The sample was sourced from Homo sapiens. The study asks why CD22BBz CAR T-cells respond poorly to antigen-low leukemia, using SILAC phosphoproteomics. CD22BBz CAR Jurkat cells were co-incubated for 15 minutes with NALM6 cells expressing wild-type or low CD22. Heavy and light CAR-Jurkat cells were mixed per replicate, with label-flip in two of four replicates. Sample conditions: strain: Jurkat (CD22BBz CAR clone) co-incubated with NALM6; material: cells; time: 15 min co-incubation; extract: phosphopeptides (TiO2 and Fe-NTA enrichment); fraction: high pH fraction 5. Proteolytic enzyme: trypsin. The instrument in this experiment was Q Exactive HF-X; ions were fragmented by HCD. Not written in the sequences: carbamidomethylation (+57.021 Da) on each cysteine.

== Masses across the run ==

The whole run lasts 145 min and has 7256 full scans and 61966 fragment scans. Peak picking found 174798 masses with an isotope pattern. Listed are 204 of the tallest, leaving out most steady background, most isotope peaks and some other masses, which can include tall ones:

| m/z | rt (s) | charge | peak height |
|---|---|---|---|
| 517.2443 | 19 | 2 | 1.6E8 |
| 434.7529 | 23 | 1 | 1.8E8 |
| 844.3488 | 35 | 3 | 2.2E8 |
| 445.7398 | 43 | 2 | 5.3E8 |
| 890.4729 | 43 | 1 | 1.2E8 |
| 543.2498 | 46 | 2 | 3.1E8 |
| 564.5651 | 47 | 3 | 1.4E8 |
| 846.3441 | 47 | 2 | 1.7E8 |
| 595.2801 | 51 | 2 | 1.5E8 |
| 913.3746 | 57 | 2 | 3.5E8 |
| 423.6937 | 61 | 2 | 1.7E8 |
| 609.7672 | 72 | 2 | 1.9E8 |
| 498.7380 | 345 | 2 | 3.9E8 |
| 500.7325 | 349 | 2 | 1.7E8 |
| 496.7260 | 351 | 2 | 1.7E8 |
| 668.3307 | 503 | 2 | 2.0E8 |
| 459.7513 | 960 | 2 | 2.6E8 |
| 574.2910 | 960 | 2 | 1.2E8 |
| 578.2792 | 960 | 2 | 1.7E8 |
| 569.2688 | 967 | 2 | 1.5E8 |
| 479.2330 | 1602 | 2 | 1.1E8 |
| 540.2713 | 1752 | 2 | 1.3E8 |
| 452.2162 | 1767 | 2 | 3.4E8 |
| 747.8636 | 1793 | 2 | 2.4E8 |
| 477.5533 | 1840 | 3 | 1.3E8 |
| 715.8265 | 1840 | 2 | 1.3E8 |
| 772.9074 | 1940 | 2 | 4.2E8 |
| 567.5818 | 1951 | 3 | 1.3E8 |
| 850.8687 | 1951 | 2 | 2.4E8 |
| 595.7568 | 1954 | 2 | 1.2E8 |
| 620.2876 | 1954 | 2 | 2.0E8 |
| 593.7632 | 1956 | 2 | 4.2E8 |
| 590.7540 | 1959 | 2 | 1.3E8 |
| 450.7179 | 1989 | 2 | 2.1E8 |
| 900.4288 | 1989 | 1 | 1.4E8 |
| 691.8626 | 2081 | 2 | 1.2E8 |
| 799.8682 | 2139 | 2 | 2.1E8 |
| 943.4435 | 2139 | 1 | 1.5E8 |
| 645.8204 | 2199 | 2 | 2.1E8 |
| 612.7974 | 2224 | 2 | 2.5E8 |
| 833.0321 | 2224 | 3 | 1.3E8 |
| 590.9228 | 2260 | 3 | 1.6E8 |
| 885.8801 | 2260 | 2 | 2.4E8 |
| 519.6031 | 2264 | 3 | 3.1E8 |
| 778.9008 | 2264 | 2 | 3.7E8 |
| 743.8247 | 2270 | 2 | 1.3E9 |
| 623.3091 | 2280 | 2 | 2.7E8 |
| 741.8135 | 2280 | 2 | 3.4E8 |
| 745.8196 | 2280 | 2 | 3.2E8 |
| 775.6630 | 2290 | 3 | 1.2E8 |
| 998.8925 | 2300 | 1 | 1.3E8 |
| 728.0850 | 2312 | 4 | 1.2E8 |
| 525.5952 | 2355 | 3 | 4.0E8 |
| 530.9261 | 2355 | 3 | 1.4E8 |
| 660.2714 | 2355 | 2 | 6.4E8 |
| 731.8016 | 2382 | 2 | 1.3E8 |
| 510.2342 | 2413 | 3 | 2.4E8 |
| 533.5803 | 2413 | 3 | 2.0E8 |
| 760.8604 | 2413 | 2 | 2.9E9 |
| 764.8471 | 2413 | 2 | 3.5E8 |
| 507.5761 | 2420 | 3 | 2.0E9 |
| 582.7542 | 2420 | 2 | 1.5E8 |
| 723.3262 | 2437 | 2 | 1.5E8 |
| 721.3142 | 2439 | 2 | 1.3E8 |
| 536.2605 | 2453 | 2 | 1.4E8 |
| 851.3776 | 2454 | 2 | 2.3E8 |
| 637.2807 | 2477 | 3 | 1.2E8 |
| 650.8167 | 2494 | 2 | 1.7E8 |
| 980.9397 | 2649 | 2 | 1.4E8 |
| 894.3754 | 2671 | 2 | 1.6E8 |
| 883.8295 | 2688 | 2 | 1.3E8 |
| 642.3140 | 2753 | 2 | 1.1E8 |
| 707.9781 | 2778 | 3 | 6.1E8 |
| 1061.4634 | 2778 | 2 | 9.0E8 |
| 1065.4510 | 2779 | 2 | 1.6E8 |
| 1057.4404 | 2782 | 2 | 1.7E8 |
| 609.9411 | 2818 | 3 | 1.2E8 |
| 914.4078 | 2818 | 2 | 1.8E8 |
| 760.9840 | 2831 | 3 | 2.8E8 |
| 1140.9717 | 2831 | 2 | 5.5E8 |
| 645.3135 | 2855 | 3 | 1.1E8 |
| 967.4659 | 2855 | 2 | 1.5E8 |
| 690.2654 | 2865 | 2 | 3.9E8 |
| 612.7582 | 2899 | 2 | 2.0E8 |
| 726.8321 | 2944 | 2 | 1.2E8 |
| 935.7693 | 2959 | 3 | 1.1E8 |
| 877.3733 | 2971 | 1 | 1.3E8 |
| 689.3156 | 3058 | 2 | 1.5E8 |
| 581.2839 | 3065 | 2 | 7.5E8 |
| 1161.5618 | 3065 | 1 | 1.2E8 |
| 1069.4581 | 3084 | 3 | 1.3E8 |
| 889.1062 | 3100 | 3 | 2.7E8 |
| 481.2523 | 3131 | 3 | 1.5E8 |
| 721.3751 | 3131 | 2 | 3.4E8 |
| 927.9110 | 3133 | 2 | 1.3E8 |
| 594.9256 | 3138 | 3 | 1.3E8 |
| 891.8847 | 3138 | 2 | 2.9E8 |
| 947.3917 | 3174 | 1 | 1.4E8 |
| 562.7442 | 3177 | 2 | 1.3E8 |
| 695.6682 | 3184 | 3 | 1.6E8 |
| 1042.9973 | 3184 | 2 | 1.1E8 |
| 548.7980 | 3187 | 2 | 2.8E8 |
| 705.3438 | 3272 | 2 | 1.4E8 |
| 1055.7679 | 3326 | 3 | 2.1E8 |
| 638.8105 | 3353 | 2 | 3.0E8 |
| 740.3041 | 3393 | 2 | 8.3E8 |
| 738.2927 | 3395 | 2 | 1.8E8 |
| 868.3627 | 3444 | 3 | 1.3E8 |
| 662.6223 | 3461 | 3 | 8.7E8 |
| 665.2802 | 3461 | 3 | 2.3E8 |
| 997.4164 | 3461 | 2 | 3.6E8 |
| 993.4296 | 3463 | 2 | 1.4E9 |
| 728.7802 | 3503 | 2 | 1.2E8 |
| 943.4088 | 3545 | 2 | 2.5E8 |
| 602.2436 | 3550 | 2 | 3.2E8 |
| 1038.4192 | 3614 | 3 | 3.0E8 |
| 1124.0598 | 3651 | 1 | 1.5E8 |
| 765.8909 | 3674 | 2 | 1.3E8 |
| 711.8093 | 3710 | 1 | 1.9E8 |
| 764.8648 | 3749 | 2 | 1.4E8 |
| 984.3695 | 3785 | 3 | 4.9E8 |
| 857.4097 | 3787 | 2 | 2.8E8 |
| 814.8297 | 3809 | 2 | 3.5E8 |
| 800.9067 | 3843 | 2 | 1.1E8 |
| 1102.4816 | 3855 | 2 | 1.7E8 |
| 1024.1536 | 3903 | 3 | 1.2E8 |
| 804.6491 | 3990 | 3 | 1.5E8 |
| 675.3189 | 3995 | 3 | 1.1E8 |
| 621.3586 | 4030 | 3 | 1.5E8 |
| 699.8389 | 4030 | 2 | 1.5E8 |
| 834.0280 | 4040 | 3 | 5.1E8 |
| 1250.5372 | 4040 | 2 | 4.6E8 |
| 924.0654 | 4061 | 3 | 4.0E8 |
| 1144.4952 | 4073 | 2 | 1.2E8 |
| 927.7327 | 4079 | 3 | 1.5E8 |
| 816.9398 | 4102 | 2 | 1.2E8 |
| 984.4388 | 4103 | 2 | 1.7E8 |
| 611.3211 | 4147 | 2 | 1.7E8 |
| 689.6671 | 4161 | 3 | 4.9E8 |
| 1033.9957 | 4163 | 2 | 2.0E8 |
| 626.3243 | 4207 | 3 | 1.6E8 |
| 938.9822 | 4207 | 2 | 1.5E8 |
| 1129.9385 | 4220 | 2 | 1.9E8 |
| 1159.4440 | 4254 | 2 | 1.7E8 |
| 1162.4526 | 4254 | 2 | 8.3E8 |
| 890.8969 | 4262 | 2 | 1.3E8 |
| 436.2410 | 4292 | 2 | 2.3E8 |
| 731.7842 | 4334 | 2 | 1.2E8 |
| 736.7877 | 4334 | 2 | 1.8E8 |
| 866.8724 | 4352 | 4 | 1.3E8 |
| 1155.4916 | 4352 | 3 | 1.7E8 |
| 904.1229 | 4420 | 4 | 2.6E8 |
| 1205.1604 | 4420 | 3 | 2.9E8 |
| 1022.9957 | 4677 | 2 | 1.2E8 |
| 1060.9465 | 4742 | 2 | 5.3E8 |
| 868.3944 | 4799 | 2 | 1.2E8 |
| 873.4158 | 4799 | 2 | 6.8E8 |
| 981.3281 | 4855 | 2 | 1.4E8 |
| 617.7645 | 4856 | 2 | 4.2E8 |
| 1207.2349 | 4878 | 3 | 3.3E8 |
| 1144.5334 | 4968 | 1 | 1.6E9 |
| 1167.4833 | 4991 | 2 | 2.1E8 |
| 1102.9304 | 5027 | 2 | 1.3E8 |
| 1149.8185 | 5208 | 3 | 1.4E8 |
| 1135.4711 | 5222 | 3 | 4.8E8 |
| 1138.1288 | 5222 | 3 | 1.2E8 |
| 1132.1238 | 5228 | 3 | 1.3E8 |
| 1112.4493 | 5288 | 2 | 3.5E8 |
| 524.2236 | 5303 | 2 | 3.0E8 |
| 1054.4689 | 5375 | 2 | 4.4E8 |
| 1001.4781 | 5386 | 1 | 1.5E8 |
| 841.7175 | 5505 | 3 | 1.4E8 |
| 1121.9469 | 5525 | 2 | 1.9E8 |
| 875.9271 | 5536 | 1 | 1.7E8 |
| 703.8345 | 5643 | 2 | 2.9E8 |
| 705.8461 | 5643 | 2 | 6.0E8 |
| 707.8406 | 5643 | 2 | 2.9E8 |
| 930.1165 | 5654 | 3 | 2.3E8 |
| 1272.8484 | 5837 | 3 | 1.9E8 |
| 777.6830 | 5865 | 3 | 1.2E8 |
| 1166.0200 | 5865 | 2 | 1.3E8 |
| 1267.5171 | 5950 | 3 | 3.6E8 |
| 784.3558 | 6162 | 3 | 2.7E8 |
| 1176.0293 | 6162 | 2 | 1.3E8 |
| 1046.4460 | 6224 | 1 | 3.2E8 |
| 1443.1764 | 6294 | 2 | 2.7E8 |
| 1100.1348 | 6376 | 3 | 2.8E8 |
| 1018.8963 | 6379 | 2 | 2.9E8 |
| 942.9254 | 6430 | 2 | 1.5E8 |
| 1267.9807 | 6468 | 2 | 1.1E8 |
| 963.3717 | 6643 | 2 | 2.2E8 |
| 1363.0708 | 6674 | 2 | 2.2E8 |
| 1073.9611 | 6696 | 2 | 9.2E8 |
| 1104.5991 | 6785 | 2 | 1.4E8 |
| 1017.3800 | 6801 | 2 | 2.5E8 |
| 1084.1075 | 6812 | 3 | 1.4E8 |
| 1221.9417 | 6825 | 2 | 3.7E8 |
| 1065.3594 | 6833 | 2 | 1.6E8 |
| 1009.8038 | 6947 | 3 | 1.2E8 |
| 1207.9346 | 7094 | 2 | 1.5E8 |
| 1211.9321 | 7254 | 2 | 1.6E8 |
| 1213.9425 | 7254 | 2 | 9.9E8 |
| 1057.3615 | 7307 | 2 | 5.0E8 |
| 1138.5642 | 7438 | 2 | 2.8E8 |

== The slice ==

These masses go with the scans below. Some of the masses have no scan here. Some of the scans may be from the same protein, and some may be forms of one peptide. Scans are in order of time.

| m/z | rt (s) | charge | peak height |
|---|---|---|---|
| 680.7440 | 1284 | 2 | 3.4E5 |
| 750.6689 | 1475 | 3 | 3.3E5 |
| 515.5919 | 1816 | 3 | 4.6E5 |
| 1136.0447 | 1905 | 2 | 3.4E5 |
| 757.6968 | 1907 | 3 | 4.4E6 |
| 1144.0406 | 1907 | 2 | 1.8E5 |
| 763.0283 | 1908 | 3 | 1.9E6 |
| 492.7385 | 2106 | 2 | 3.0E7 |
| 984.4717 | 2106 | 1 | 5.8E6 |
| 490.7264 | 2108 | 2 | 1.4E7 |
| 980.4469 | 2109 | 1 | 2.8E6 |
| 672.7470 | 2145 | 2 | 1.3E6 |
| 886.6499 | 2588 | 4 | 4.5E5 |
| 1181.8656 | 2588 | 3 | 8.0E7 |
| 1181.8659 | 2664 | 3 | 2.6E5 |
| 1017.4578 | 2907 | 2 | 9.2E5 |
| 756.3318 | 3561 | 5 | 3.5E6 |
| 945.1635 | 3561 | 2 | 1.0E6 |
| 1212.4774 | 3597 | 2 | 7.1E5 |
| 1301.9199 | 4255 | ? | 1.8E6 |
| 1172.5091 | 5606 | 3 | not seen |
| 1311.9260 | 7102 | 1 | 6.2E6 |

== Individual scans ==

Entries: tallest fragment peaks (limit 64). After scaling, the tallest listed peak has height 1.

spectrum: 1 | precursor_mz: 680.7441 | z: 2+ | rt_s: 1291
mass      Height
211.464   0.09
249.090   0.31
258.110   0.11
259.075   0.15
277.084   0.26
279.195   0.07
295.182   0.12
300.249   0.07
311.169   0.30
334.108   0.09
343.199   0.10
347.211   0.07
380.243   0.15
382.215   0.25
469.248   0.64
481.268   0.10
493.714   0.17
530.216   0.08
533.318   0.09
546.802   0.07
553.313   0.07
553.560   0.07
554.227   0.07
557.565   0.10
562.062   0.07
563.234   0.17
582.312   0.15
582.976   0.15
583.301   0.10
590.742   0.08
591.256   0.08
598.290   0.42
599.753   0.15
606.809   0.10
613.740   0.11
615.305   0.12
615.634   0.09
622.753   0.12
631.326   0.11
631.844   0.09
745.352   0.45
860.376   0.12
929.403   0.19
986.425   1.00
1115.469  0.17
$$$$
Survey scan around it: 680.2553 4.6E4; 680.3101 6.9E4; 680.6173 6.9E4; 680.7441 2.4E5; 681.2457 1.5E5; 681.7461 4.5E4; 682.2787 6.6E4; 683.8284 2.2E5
Candidate peptides:
#1 M[Oxidation]EGS[Phospho]DFESSGGR[Label:13C(6)], probability 99%
Protein: Inhibitor of growth protein 5 (ING5, Q8WYH8)
Marked peaks:
249.090: a2
259.075: b2-H2O
277.084: b2
295.182: y3
334.108: b3
382.215: y4
469.248: y5
493.714: y10-H3PO4++
598.290: y6
745.352: y7
860.376: y8
929.403: y9-H3PO4
986.425: y10-H3PO4
1115.469: y11-H3PO4

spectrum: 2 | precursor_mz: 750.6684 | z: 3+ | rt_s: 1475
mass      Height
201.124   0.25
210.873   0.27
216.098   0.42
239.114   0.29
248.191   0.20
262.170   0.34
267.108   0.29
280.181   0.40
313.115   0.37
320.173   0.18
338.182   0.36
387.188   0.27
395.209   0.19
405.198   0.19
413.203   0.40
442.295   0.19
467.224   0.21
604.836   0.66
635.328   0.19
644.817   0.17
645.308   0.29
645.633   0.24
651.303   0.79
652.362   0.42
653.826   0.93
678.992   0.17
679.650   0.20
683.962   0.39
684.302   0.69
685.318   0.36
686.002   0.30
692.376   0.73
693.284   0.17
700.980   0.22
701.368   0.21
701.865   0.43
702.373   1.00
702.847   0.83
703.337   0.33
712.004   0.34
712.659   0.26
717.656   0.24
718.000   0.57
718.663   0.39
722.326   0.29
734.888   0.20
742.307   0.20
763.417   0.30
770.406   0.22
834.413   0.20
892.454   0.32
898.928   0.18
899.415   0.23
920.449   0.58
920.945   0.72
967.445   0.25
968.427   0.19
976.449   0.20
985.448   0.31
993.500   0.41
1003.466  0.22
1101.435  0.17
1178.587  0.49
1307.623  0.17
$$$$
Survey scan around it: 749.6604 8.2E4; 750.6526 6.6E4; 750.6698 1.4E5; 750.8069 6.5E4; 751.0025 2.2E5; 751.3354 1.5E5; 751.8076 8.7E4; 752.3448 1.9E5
Candidate peptides:
#1 VTHETS[Phospho]AHEGQTEAPSIDEK[Label:2H(4)], probability 70%
#2 VTHET[Phospho]SAHEGQTEAPSIDEK[Label:2H(4)], probability 30%
Positional isomers that this scan does not fully resolve.
Protein: Ubiquitin carboxyl-terminal hydrolase isozyme L3 (UCHL3, P15374)
Marked peaks (top candidate):
201.124: b2
262.170: y2-H2O
280.181: y2
320.173: b3-H2O
338.182: b3
395.209: y3
413.203: int. PSID
467.224: b4
645.308: y12-H2O++
683.962: y18+++
684.302: y18+++ isotope
692.376: y6
718.000: prec-H3PO4+++
763.417: y7
892.454: y8
976.449: y18-H3PO4++
993.500: y9
1178.587: y11
1307.623: y12

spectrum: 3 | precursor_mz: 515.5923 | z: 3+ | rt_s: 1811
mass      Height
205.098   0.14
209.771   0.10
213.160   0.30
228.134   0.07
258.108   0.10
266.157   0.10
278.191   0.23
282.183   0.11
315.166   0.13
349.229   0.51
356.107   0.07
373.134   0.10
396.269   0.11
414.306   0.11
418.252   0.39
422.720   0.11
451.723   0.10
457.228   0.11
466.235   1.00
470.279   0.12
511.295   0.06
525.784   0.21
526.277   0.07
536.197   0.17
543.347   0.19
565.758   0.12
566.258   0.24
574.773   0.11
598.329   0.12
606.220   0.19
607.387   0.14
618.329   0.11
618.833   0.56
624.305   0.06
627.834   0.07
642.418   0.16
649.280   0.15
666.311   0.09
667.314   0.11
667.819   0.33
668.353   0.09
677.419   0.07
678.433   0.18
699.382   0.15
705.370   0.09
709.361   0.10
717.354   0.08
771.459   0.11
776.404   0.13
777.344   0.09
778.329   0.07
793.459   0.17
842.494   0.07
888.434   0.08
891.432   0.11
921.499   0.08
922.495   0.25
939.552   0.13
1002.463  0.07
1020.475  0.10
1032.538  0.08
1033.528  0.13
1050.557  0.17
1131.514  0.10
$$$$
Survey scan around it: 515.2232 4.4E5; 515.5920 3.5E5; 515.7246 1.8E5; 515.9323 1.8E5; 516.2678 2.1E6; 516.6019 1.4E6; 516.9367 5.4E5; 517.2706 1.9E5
Candidate peptides:
#1 T[Phospho]PTPEPAEVETR[Label:13C(6)]K[Label:2H(4)], probability 45%
#2 TPT[Phospho]PEPAEVETR[Label:13C(6)]K[Label:2H(4)], probability 40%
Positional isomers that this scan does not fully resolve.
Protein: Nuclear receptor-binding protein (NRBP1, Q9UHY1)
Marked peaks (top candidate):
414.306: y3
470.279: y8++
526.277: y9-NH3++
543.347: y4
606.220: b5
642.418: y5
771.459: y6
842.494: y7
939.552: y8

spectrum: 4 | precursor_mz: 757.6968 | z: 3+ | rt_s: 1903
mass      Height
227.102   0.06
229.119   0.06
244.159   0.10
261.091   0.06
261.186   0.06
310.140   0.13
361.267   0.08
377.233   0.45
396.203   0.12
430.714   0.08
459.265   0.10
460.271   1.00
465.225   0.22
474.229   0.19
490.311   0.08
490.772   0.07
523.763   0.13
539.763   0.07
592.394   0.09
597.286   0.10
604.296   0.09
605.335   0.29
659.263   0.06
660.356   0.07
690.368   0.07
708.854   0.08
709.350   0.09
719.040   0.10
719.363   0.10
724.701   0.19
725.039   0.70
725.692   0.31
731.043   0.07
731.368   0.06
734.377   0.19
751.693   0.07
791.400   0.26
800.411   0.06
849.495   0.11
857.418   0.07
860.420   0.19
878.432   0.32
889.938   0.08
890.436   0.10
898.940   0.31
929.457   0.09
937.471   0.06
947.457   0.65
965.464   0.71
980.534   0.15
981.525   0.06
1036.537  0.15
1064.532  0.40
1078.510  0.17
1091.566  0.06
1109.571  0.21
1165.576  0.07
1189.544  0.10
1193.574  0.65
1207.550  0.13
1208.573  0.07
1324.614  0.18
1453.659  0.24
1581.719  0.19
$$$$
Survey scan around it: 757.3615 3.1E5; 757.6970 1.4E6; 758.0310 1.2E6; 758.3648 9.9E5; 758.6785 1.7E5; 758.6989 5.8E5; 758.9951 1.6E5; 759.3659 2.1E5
Candidate peptides:
#1 R[Label:13C(6)]VVEDEGSSVEMEQK[Label:2H(4)]T[Phospho]PEK[Label:2H(4)], probability 99%
Protein: Coiled-coil domain-containing protein 82 (CCDC82, Q8N4S0)
Marked peaks:
227.102: int. PE
229.119: int. VE
261.091: int. EM
261.186: int. QK[Label:2H(4)]
361.267: b3
377.233: y3
396.203: b7++
430.714: b8-H2O++
460.271: y4-H3PO4
490.311: b4
490.772: y8-H3PO4++
523.763: b10-H2O++
539.763: y8++
592.394: y5-H3PO4
597.286: b11++
605.335: b5
690.368: y5
725.039: prec-H3PO4+++
734.377: b6
751.693: prec-H2O+++
791.400: b7
800.411: y6-H2O
849.495: y7-H3PO4
857.418: b15++
860.420: b8-H2O
878.432: b8
898.940: b16-H3PO4++
929.457: y7-H2O
937.471: a9
965.464: b9
980.534: y8-H3PO4
1036.537: a10
1064.532: b10
1078.510: y8
1109.571: y9-H3PO4
1165.576: a11
1189.544: y9-H2O
1193.574: b11
1207.550: y9
1324.614: b12
1453.659: b13
1581.719: b14

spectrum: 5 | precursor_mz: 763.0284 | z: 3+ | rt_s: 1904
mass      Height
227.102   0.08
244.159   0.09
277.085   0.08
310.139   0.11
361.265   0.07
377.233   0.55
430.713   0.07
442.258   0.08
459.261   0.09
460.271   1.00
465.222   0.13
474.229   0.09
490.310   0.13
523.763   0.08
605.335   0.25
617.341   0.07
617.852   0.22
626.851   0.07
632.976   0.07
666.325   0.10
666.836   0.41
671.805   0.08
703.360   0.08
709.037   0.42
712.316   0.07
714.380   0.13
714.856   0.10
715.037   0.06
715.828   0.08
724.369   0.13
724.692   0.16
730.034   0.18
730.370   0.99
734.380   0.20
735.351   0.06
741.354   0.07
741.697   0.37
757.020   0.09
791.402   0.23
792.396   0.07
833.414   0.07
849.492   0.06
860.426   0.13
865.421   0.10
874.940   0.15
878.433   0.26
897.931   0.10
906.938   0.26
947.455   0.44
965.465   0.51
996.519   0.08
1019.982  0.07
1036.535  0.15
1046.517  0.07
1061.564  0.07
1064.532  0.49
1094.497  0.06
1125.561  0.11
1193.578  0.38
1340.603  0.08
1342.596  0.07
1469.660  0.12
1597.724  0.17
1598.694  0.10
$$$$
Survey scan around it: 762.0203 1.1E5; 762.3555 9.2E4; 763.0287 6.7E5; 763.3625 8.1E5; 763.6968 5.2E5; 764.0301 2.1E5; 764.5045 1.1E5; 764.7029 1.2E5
Compared with scan 4, the neutral mass is about 15.99 Da heavier. Shared peaks include scan 4's b5, b6, b7, b8, b9, b10, b11 and y3. Moved by the same mass, divided by the ion's charge: that scan's b12 to 1340.603, b13 to 1469.660, b14 to 1597.724, b15++ to 865.421, y8 to 1094.497.
Candidate peptides:
#1 R[Label:13C(6)]VVEDEGSSVEM[Oxidation]EQK[Label:2H(4)]T[Phospho]PEK[Label:2H(4)], probability 99%
Protein: Coiled-coil domain-containing protein 82 (CCDC82, Q8N4S0)
Marked peaks:
227.102: int. PE
277.085: int. EM[Oxidation]
361.265: b3
377.233: y3
430.713: b8-H2O++
460.271: y4-H3PO4
490.310: b4
523.763: b10-H2O++
605.335: b5
730.370: prec-H3PO4+++
734.380: b6
741.697: prec-CH4SO+++
757.020: prec-H2O+++
791.402: b7
849.492: y7-H3PO4
860.426: b8-H2O
865.421: b15++
878.433: b8
906.938: b16-H3PO4++
965.465: b9
996.519: y8-H3PO4
1019.982: b18-H3PO4++
1036.535: a10
1046.517: b10-H2O
1064.532: b10
1094.497: y8
1125.561: y9-H3PO4
1193.578: b11
1340.603: b12
1469.660: b13
1597.724: b14

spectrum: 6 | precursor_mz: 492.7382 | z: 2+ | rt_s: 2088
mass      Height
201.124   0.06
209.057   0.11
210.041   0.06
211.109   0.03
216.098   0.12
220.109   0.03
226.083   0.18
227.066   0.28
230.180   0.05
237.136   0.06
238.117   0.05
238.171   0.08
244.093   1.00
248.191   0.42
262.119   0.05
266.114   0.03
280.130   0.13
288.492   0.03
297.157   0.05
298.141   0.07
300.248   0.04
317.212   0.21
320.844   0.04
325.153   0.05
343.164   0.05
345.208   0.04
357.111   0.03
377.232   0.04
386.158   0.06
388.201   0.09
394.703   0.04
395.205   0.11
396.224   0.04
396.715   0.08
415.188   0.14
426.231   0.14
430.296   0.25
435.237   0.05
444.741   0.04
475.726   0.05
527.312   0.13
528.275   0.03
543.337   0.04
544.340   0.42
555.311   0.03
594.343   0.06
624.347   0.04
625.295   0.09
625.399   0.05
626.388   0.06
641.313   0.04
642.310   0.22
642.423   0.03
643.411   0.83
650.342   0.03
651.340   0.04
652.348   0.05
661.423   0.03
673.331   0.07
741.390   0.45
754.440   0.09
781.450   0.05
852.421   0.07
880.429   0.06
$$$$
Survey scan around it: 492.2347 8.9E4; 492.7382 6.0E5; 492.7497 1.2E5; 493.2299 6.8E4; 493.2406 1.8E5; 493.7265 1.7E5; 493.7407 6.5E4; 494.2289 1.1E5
Candidate peptides:
#1 DQVNLS[Phospho]PK[Label:2H(4)], probability 99%
Protein: Shugoshin 1 (SGO1, Q5FBB7)
Marked peaks:
216.098: a2
226.083: b2-H2O
227.066: b2-NH3
230.180: y2-H2O
244.093: b2
248.191: y2
317.212: y3-H3PO4
325.153: b3-H2O
343.164: b3
415.188: y3
430.296: y4-H3PO4
528.275: y4
544.340: y5-H3PO4
625.295: y5-NH3
642.310: y5
643.411: y6-H3PO4
741.390: y6
852.421: y7-NH3

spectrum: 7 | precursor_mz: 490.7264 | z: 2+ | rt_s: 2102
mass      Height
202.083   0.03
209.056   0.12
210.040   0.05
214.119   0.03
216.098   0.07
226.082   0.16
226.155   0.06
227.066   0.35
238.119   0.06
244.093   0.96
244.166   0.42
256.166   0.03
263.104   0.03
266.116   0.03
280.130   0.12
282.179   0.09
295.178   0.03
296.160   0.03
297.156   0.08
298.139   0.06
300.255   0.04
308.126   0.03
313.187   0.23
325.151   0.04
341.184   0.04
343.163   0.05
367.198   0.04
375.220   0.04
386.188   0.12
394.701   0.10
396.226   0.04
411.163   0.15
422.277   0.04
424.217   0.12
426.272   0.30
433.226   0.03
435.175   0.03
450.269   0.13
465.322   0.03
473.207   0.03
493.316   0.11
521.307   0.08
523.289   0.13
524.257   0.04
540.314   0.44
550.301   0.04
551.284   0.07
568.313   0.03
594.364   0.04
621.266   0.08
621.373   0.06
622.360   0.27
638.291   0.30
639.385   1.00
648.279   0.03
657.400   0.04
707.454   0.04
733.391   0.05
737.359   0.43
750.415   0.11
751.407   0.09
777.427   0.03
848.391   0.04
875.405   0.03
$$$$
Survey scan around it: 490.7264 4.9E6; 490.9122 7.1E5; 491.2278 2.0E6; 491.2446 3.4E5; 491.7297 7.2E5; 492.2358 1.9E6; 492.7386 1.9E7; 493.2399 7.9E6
Relative to scan 6, this peptide measures about 4.02 Da lighter. Recurring here: that scan's b2 and b3. Moved by the same mass: scan 6's y2 to 244.166, y3 to 411.163, y5 to 638.291, y6 to 737.359.
Candidate peptides:
#1 DQVNLS[Phospho]PK, probability 99%
Protein: Shugoshin 1 (SGO1, Q5FBB7)
Marked peaks:
214.119: int. VN
216.098: a2
226.082: b2-H2O
226.155: y2-H2O
227.066: b2-NH3
244.093: b2
244.166: y2
313.187: y3-H3PO4
325.151: b3-H2O
343.163: b3
411.163: y3
426.272: y4-H3PO4
540.314: y5-H3PO4
621.266: y5-NH3
638.291: y5
639.385: y6-H3PO4
737.359: y6
848.391: y7-NH3

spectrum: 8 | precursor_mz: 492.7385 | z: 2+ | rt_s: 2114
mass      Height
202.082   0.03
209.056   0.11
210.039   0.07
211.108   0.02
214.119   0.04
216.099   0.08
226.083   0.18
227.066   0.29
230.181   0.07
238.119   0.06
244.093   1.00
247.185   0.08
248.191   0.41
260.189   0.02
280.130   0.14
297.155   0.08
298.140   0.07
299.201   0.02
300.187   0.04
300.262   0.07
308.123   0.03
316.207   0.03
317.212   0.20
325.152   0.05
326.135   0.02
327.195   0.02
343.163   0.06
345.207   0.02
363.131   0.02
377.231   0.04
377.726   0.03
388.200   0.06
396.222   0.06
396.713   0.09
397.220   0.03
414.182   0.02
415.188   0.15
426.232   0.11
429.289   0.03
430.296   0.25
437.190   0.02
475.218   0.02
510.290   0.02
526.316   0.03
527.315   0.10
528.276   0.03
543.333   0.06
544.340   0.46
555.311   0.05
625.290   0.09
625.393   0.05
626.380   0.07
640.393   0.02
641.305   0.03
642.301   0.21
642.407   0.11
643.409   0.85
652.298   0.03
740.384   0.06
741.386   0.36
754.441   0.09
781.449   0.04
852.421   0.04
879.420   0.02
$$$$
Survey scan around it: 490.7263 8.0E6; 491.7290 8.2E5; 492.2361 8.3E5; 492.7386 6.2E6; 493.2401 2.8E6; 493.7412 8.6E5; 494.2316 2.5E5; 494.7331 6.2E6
Same precursor as scan 6 and at about the same time. Recurring here: scan 6's b2, b3, y2, y3, y4 and y6.
Candidate peptides:
#1 DQVNLS[Phospho]PK[Label:2H(4)], probability 99%
Protein: Shugoshin 1 (SGO1, Q5FBB7)
Marked peaks:
214.119: int. VN
216.099: a2
226.083: b2-H2O
227.066: b2-NH3
230.181: y2-H2O
244.093: b2
248.191: y2
317.212: y3-H3PO4
325.152: b3-H2O
326.135: b3-NH3
343.163: b3
415.188: y3
430.296: y4-H3PO4
528.276: y4
544.340: y5-H3PO4
625.290: y5-NH3
643.409: y6-H3PO4
741.386: y6
852.421: y7-NH3

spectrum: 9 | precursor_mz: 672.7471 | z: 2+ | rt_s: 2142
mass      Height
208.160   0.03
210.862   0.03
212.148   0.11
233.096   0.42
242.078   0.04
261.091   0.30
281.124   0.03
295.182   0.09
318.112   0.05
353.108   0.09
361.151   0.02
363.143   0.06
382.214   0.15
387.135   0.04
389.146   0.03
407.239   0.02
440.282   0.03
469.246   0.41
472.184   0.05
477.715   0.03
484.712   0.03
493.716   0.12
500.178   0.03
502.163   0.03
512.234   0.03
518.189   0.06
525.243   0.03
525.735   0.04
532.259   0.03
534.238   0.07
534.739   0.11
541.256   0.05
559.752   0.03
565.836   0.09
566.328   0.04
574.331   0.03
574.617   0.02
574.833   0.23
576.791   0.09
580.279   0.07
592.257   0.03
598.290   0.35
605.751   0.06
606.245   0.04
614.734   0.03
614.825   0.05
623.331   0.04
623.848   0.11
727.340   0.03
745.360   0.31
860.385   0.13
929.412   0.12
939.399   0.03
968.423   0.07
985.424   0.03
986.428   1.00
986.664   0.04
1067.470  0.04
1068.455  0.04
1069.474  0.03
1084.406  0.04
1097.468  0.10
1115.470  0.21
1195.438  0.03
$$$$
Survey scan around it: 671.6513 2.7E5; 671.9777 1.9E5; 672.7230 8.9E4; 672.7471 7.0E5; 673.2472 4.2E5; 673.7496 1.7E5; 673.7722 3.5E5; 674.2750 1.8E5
Relative to scan 1, this peptide measures about 15.99 Da lighter. Shared peaks include scan 1's y3, y4, y5, y6, y7 and y8. Shifted by that mass: that scan's b2 to 261.091, b3 to 318.112.
Candidate peptides:
#1 MEGS[Phospho]DFESSGGR[Label:13C(6)], probability 99%
Protein: Inhibitor of growth protein 5 (ING5, Q8WYH8)
Marked peaks:
233.096: a2
261.091: b2
295.182: y3
318.112: b3
382.214: y4
387.135: b4-H3PO4
469.246: y5
493.716: y10-H3PO4++
502.163: b5-H3PO4
580.279: y6-H2O
598.290: y6
745.360: y7
860.385: y8
929.412: y9-H3PO4
986.428: y10-H3PO4
1084.406: y10
1115.470: y11-H3PO4
1195.438: y11-H2O

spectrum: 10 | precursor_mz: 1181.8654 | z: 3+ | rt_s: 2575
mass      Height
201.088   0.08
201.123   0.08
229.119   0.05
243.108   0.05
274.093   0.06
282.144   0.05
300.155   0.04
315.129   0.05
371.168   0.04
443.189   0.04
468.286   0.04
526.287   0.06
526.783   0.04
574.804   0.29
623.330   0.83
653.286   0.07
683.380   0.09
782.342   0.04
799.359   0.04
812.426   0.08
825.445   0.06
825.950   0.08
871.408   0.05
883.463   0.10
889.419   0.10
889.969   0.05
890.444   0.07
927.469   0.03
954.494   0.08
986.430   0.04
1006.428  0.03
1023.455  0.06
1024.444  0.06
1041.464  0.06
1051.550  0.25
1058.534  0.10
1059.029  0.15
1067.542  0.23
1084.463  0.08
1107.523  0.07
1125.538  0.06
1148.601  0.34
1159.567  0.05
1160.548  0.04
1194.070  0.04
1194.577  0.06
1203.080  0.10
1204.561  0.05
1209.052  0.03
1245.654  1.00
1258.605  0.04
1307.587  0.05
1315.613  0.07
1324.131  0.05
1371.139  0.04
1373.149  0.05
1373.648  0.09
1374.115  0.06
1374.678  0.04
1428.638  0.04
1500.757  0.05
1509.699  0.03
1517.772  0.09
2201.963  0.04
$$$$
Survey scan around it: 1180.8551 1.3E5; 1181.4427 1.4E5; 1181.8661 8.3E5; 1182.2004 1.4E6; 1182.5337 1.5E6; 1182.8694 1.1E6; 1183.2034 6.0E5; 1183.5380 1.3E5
Candidate peptides:
#1 EVAENQQNQSS[Phospho]DPEEEK[Label:2H(4)]GSQPPPAAESQSSLR[Label:13C(6)], probability 95%
#2 EVAENQQNQS[Phospho]SDPEEEK[Label:2H(4)]GSQPPPAAESQSSLR[Label:13C(6)], probability 5%
Positional isomers that this scan does not fully resolve.
Protein: Band 4.1-like protein 2 (EPB41L2, O43491)
Marked peaks (top candidate):
201.088: int. AE
201.123: a2
229.119: b2
243.108: int. NQ
282.144: b3-H2O
300.155: b3
315.129: int. AEN
371.168: int. NQQ
443.189: int. AENQ
468.286: y4
574.804: y11++
623.330: y12++
653.286: b6-H2O
683.380: y6
782.342: b7-NH3
799.359: b7
812.426: y7
825.445: y16++
825.950: y16++ isotope
883.463: y8
889.969: y17++
954.494: y9
1023.455: b9-H2O
1024.444: b9-NH3
1041.464: b9
1051.550: y10
1058.534: y20-H2O++
1059.029: y20-NH3++
1067.542: y20++
1148.601: y11
1159.567: y22-H3PO4++
1203.080: y23-H3PO4++
1245.654: y12
1307.587: y24-NH3++
1324.131: y25-H3PO4++
1428.638: y26-NH3++
1500.757: y15-NH3
1517.772: y15

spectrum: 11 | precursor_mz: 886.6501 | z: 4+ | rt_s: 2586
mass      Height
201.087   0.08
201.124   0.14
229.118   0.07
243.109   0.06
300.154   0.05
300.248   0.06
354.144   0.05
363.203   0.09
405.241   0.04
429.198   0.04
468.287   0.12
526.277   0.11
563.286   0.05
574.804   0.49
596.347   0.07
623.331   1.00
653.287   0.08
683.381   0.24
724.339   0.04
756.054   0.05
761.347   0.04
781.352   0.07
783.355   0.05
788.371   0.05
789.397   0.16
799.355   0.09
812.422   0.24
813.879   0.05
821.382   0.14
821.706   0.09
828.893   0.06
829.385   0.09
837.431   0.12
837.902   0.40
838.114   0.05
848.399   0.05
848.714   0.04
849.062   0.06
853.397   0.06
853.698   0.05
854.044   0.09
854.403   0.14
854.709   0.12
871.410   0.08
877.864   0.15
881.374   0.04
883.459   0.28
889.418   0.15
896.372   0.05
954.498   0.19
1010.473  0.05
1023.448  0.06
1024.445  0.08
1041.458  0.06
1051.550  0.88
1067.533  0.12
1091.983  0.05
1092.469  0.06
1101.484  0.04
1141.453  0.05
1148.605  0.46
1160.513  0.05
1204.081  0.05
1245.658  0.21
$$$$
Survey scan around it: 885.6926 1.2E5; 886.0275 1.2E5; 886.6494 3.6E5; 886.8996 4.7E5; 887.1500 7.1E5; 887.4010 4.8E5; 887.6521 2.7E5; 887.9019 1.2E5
Same neutral mass as scan 10, in a different charge state and at about the same time. Shared peaks include scan 10's y8, y9, y10, y11, y11++, y12, y12++ and y20++.
Candidate peptides:
#1 EVAENQQNQSS[Phospho]DPEEEK[Label:2H(4)]GSQPPPAAESQSSLR[Label:13C(6)], probability 50%
#2 EVAENQQNQS[Phospho]SDPEEEK[Label:2H(4)]GSQPPPAAESQSSLR[Label:13C(6)], probability 35%
Positional isomers that this scan does not fully resolve.
Protein: Band 4.1-like protein 2 (EPB41L2, O43491)
Marked peaks (top candidate):
201.087: int. AE
201.124: a2
229.118: b2
243.109: int. NQ
300.154: b3
363.203: int. PPPA
405.241: int. K[Label:2H(4)]GSQ
429.198: b4
468.287: y4
526.277: y10++
563.286: int. PPPAAE
574.804: y11++
596.347: y5
623.331: y12++
653.287: b6-H2O
683.381: y6
781.352: b7-H2O
799.355: b7
812.422: y7
883.459: y8
896.372: b8-NH3
954.498: y9
1023.448: b9-H2O
1024.445: b9-NH3
1041.458: b9
1051.550: y10
1067.533: y20++
1141.453: b20-NH3++
1148.605: y11
1245.658: y12

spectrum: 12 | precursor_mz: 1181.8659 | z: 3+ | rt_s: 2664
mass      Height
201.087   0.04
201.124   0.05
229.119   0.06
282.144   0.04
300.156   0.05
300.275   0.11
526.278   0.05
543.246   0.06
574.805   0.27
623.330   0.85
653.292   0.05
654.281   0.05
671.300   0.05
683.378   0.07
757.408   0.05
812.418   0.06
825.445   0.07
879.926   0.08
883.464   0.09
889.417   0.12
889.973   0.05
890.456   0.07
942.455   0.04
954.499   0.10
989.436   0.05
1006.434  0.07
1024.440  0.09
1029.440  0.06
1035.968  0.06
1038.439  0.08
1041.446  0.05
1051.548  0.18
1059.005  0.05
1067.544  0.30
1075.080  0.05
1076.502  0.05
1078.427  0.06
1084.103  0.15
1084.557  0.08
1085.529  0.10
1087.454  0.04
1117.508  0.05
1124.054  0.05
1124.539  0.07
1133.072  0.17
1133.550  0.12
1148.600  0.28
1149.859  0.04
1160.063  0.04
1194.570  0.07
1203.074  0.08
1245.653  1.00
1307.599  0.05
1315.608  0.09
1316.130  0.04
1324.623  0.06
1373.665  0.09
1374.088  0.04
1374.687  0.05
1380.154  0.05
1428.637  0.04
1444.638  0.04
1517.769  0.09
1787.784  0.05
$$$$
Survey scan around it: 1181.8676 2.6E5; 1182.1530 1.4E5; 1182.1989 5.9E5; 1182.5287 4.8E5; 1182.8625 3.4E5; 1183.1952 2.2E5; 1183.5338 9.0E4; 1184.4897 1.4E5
Same precursor as scan 10. Shared peaks include that scan's y11, y11++, y12, y12++, y15, y16++, y17++ and y20++.
Candidate peptides:
#1 EVAENQQNQSS[Phospho]DPEEEK[Label:2H(4)]GSQPPPAAESQSSLR[Label:13C(6)], probability 55%
#2 EVAENQQNQS[Phospho]SDPEEEK[Label:2H(4)]GSQPPPAAESQSSLR[Label:13C(6)], probability 45%
Positional isomers that this scan does not fully resolve.
Protein: Band 4.1-like protein 2 (EPB41L2, O43491)
Marked peaks (top candidate):
201.087: int. AE
201.124: a2
229.119: b2
282.144: b3-H2O
300.156: b3
526.278: y10++
543.246: b5
574.805: y11++
623.330: y12++
653.292: b6-H2O
654.281: b6-NH3
671.300: b6
683.378: y6
812.418: y7
825.445: y16++
883.464: y8
889.973: y17++
954.499: y9
1024.440: b9-NH3
1051.548: y10
1067.544: y20++
1148.600: y11
1203.074: y23-H3PO4++
1245.653: y12
1428.637: y26-NH3++
1517.769: y15

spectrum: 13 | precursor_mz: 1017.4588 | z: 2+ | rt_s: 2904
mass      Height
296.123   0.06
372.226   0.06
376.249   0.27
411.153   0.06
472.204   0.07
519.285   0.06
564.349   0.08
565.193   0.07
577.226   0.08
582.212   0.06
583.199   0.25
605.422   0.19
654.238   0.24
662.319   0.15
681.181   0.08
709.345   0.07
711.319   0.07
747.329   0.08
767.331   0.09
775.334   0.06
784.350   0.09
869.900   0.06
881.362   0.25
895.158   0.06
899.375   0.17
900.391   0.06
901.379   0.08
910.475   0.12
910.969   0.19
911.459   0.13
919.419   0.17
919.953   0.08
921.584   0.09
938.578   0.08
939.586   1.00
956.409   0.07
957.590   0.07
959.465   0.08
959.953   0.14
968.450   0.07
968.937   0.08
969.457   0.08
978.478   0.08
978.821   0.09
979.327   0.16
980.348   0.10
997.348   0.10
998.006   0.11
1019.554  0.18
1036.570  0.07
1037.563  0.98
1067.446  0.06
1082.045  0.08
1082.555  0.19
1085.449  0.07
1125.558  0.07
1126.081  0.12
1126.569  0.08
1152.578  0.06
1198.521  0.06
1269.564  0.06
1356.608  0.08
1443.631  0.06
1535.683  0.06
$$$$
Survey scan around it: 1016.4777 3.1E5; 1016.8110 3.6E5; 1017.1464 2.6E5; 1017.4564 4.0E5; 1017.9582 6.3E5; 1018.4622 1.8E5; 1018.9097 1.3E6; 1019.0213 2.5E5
Candidate peptides:
#1 QS[Phospho]TEGDALDPPAS[Phospho]PK[Label:2H(4)]PAGK[Label:2H(4)], probability 35%
#2 QST[Phospho]EGDALDPPAS[Phospho]PK[Label:2H(4)]PAGK[Label:2H(4)], probability 25%
Positional isomers that this scan does not fully resolve.
Protein: AT-rich interactive domain-containing protein 5A (ARID5A, Q03989), if the peptide is right
Marked peaks (top candidate):
376.249: y4
519.285: y10++
605.422: y6
662.319: int. PPAS[Phospho]PK[Label:2H(4)]
681.181: b6-NH3
784.350: b8-H3PO4
899.375: b9-H3PO4
939.586: y10-H3PO4
997.348: b9
1019.554: y10-H2O
1037.563: y10

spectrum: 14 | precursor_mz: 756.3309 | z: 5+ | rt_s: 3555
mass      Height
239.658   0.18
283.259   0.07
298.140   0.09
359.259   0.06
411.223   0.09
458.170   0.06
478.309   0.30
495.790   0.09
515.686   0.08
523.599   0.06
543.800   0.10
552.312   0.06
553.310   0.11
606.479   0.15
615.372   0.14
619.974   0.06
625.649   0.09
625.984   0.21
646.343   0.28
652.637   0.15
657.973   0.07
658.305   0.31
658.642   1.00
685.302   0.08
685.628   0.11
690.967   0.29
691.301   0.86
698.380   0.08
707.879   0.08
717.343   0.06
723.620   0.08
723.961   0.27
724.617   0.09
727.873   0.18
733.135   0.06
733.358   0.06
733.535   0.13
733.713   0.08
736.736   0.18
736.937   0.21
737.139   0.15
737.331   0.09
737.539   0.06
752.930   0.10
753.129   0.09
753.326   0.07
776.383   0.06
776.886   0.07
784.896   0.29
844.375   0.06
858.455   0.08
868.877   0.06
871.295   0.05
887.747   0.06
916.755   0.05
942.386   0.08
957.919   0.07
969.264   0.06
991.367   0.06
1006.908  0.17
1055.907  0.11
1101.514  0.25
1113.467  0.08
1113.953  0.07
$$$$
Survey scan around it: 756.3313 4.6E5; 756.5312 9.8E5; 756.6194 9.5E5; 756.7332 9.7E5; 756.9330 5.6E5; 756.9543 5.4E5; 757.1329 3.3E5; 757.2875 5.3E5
Candidate peptides:
#1 IGHHS[Phospho]TSDDSSAYR[Label:13C(6)]S[Phospho]VDEVNYWDK[Label:2H(4)]QDHPISR[Label:13C(6)], probability 15%
#2 IGHHS[Phospho]TSDDS[Phospho]SAYR[Label:13C(6)]SVDEVNYWDK[Label:2H(4)]QDHPISR[Label:13C(6)], probability 10%
#3 IGHHS[Phospho]TSDDSS[Phospho]AYR[Label:13C(6)]SVDEVNYWDK[Label:2H(4)]QDHPISR[Label:13C(6)], probability 10%
#4 IGHHSTS[Phospho]DDSSAYR[Label:13C(6)]S[Phospho]VDEVNYWDK[Label:2H(4)]QDHPISR[Label:13C(6)], probability 10%
Positional isomers that this scan does not fully resolve.
Protein: 2-oxoisovalerate dehydrogenase subunit alpha, mitochondrial (BCKDHA, P12694), if the peptide is right
Marked peaks (top candidate):
239.658: y4++
458.170: b8++
478.309: y4
495.790: y8++
515.686: b9++
523.599: y12+++
553.310: y9++
615.372: y5
646.343: y10++
727.873: y11++
733.713: y30^5
736.736: prec-H3PO4^5
736.937: prec-H3PO4^5 isotope
737.139: prec-H3PO4^5 2nd isotope
752.930: prec-NH3^5
753.129: prec-NH3^5 isotope
753.326: prec-NH3^5 2nd isotope
776.383: y12-NH3++
776.886: y12-NH3++ isotope
784.896: y12++
858.455: y7
887.747: y21+++
916.755: y22+++
942.386: b17-H3PO4++
991.367: b17++
1006.908: b18-H3PO4++
1055.907: b18++
1113.467: b20-H3PO4++

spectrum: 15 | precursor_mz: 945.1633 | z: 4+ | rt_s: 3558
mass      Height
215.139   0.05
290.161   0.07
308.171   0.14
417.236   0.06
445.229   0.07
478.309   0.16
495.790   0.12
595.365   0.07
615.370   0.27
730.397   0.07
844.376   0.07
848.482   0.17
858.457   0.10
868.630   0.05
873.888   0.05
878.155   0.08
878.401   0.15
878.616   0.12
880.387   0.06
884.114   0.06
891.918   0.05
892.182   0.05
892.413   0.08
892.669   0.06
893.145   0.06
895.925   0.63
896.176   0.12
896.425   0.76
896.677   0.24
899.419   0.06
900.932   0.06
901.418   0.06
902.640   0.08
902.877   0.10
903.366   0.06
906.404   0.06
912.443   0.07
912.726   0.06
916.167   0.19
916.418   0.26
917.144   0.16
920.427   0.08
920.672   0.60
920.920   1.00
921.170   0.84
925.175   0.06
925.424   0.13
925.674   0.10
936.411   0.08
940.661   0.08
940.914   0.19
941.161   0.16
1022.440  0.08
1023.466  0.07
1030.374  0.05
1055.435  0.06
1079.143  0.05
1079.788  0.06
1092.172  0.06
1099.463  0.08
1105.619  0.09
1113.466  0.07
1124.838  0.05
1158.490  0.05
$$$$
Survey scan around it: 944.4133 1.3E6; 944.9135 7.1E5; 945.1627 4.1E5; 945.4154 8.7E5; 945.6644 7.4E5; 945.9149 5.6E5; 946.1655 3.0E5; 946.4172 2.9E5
Candidate peptides:
#1 IGHHSTS[Phospho]DDS[Phospho]SAYR[Label:13C(6)]SVDEVNYWDK[Label:2H(4)]QDHPISR[Label:13C(6)], probability 10%
#2 IGHHSTS[Phospho]DDSSAYR[Label:13C(6)]S[Phospho]VDEVNYWDK[Label:2H(4)]QDHPISR[Label:13C(6)], probability 10%
#3 IGHHSTS[Phospho]DDSS[Phospho]AYR[Label:13C(6)]SVDEVNYWDK[Label:2H(4)]QDHPISR[Label:13C(6)], probability 10%
#4 IGHHS[Phospho]TSDDS[Phospho]SAYR[Label:13C(6)]SVDEVNYWDK[Label:2H(4)]QDHPISR[Label:13C(6)], probability 5%
Positional isomers that this scan does not fully resolve.
Protein: 2-oxoisovalerate dehydrogenase subunit alpha, mitochondrial (BCKDHA, P12694), if the peptide is right
Marked peaks (top candidate):
290.161: b3-H2O
308.171: b3
417.236: a4
445.229: b4
478.309: y4
495.790: y8++
615.370: y5
730.397: y6
858.457: y7
902.640: y29++++
920.672: prec-H3PO4++++
920.920: prec-H3PO4++++ isotope
921.170: prec-H3PO4++++ 2nd isotope
940.661: prec-H2O++++
940.914: prec-NH3++++
941.161: prec-NH3++++ isotope
1030.374: b9
1105.619: y9
1113.466: b20-H3PO4++

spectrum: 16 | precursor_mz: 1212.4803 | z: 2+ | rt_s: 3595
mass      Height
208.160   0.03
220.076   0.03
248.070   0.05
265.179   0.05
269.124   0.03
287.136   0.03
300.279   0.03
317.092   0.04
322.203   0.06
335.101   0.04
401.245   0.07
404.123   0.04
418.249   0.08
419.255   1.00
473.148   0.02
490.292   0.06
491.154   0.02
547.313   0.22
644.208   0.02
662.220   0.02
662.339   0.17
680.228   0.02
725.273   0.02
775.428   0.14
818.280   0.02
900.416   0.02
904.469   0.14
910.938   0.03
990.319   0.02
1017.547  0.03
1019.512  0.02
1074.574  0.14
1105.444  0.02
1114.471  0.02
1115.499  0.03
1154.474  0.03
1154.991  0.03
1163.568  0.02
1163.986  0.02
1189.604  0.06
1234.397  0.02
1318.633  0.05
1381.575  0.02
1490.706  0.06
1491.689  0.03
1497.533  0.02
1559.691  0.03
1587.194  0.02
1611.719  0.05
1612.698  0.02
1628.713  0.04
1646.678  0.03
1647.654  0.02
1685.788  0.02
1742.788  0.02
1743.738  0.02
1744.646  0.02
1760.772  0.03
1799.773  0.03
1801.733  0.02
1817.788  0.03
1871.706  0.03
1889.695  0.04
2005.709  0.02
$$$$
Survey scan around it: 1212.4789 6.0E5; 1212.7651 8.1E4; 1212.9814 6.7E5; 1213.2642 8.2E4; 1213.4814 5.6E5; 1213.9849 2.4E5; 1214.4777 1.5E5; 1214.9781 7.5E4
Candidate peptides:
#1 CSSSSGGGSS[Phospho]GDEDGLELDGAPGGGK[Label:2H(4)], probability 65%
#2 CSSSSGGGS[Phospho]SGDEDGLELDGAPGGGK[Label:2H(4)], probability 30%
Positional isomers that this scan does not fully resolve.
Protein: Protein RCC2 (RCC2, Q9P258)
Marked peaks (top candidate):
208.160: y2
220.076: a2
248.070: b2
265.179: y3
269.124: int. PGGG
317.092: b3-H2O
322.203: y4
335.101: b3
404.123: b4-H2O
419.255: y5
490.292: y6
491.154: b5-H2O
547.313: y7
662.220: b8-H2O
662.339: y8
680.228: b8
775.428: y9
904.469: y10
1017.547: y11
1074.574: y12
1189.604: y13
1318.633: y14
1490.706: y16
1559.691: y17-H3PO4
1760.772: y20-H3PO4
1801.733: y19
1817.788: y21-H3PO4
2005.709: b21

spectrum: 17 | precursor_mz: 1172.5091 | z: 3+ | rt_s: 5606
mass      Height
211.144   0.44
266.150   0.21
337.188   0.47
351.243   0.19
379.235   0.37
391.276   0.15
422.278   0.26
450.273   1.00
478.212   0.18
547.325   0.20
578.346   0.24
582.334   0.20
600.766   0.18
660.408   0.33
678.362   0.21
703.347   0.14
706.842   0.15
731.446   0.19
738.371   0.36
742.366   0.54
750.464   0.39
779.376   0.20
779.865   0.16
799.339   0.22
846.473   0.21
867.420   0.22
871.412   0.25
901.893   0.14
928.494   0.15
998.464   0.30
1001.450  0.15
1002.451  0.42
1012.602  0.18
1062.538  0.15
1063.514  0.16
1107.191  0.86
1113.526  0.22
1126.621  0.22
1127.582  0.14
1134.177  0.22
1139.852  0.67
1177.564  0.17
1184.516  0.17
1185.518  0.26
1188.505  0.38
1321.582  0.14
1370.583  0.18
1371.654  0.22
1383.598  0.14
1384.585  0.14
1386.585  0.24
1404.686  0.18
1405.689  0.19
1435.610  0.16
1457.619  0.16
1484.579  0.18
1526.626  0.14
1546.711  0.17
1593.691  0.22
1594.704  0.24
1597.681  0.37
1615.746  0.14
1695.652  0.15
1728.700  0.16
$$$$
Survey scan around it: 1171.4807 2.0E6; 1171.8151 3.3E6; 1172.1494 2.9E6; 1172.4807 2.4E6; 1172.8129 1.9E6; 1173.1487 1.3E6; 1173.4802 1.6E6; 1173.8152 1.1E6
Candidate peptides: no peptide assigned

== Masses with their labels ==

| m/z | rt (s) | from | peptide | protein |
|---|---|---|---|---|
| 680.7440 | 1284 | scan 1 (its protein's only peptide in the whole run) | M[Oxidation]EGS[Phospho]DFESSGGR[Label:13C(6)] | ING5 (rests on one peptide) |
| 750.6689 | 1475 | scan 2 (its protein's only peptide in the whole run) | VTHETS[Phospho]AHEGQTEAPSIDEK[Label:2H(4)] (site uncertain) | UCHL3 (rests on one peptide) |
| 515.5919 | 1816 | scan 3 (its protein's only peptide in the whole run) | T[Phospho]PTPEPAEVETR[Label:13C(6)]K[Label:2H(4)] (site uncertain) | NRBP1 (rests on one peptide) |
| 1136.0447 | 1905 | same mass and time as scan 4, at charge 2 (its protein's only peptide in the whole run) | R[Label:13C(6)]VVEDEGSSVEMEQK[Label:2H(4)]T[Phospho]PEK[Label:2H(4)] | CCDC82 (rests on one peptide) |
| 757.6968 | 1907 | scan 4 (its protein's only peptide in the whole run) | R[Label:13C(6)]VVEDEGSSVEMEQK[Label:2H(4)]T[Phospho]PEK[Label:2H(4)] | CCDC82 (rests on one peptide) |
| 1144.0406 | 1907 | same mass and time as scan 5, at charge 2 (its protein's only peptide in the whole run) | R[Label:13C(6)]VVEDEGSSVEM[Oxidation]EQK[Label:2H(4)]T[Phospho]PEK[Label:2H(4)] | CCDC82 (rests on one peptide) |
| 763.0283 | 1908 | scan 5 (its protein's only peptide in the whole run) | R[Label:13C(6)]VVEDEGSSVEM[Oxidation]EQK[Label:2H(4)]T[Phospho]PEK[Label:2H(4)] | CCDC82 (rests on one peptide) |
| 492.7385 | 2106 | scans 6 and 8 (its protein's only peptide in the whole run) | DQVNLS[Phospho]PK[Label:2H(4)] | SGO1 (rests on one peptide) |
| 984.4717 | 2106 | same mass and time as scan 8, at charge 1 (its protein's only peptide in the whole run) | DQVNLS[Phospho]PK[Label:2H(4)] | SGO1 (rests on one peptide) |
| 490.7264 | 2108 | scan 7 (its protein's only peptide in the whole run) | DQVNLS[Phospho]PK | SGO1 (rests on one peptide) |
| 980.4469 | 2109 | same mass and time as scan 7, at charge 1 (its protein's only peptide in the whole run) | DQVNLS[Phospho]PK | SGO1 (rests on one peptide) |
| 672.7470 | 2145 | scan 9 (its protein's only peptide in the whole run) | MEGS[Phospho]DFESSGGR[Label:13C(6)] | ING5 (rests on one peptide) |
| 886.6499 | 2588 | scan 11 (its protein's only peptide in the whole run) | EVAENQQNQSS[Phospho]DPEEEK[Label:2H(4)]GSQPPPAAESQSSLR[Label:13C(6)] (site uncertain) | EPB41L2 (rests on one peptide) |
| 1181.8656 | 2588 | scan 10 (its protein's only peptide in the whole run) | EVAENQQNQSS[Phospho]DPEEEK[Label:2H(4)]GSQPPPAAESQSSLR[Label:13C(6)] (site uncertain) | EPB41L2 (rests on one peptide) |
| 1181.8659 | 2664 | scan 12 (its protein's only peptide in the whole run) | EVAENQQNQSS[Phospho]DPEEEK[Label:2H(4)]GSQPPPAAESQSSLR[Label:13C(6)] (site uncertain) | EPB41L2 (rests on one peptide) |
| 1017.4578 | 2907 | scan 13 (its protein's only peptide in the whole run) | QS[Phospho]TEGDALDPPAS[Phospho]PK[Label:2H(4)]PAGK[Label:2H(4)] (only a guess) | ARID5A, if the peptide is right (rests on one peptide) |
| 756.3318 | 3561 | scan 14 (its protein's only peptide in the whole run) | IGHHS[Phospho]TSDDSSAYR[Label:13C(6)]S[Phospho]VDEVNYWDK[Label:2H(4)]QDHPISR[Label:13C(6)] (only a guess) | BCKDHA, if the peptide is right (rests on one peptide) |
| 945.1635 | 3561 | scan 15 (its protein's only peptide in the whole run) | IGHHSTS[Phospho]DDS[Phospho]SAYR[Label:13C(6)]SVDEVNYWDK[Label:2H(4)]QDHPISR[Label:13C(6)] (only a guess) | BCKDHA, if the peptide is right (rests on one peptide) |
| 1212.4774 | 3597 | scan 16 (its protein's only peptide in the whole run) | CSSSSGGGSS[Phospho]GDEDGLELDGAPGGGK[Label:2H(4)] (site uncertain) | RCC2 (rests on one peptide) |
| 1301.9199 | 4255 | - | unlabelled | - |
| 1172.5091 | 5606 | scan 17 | unlabelled | - |
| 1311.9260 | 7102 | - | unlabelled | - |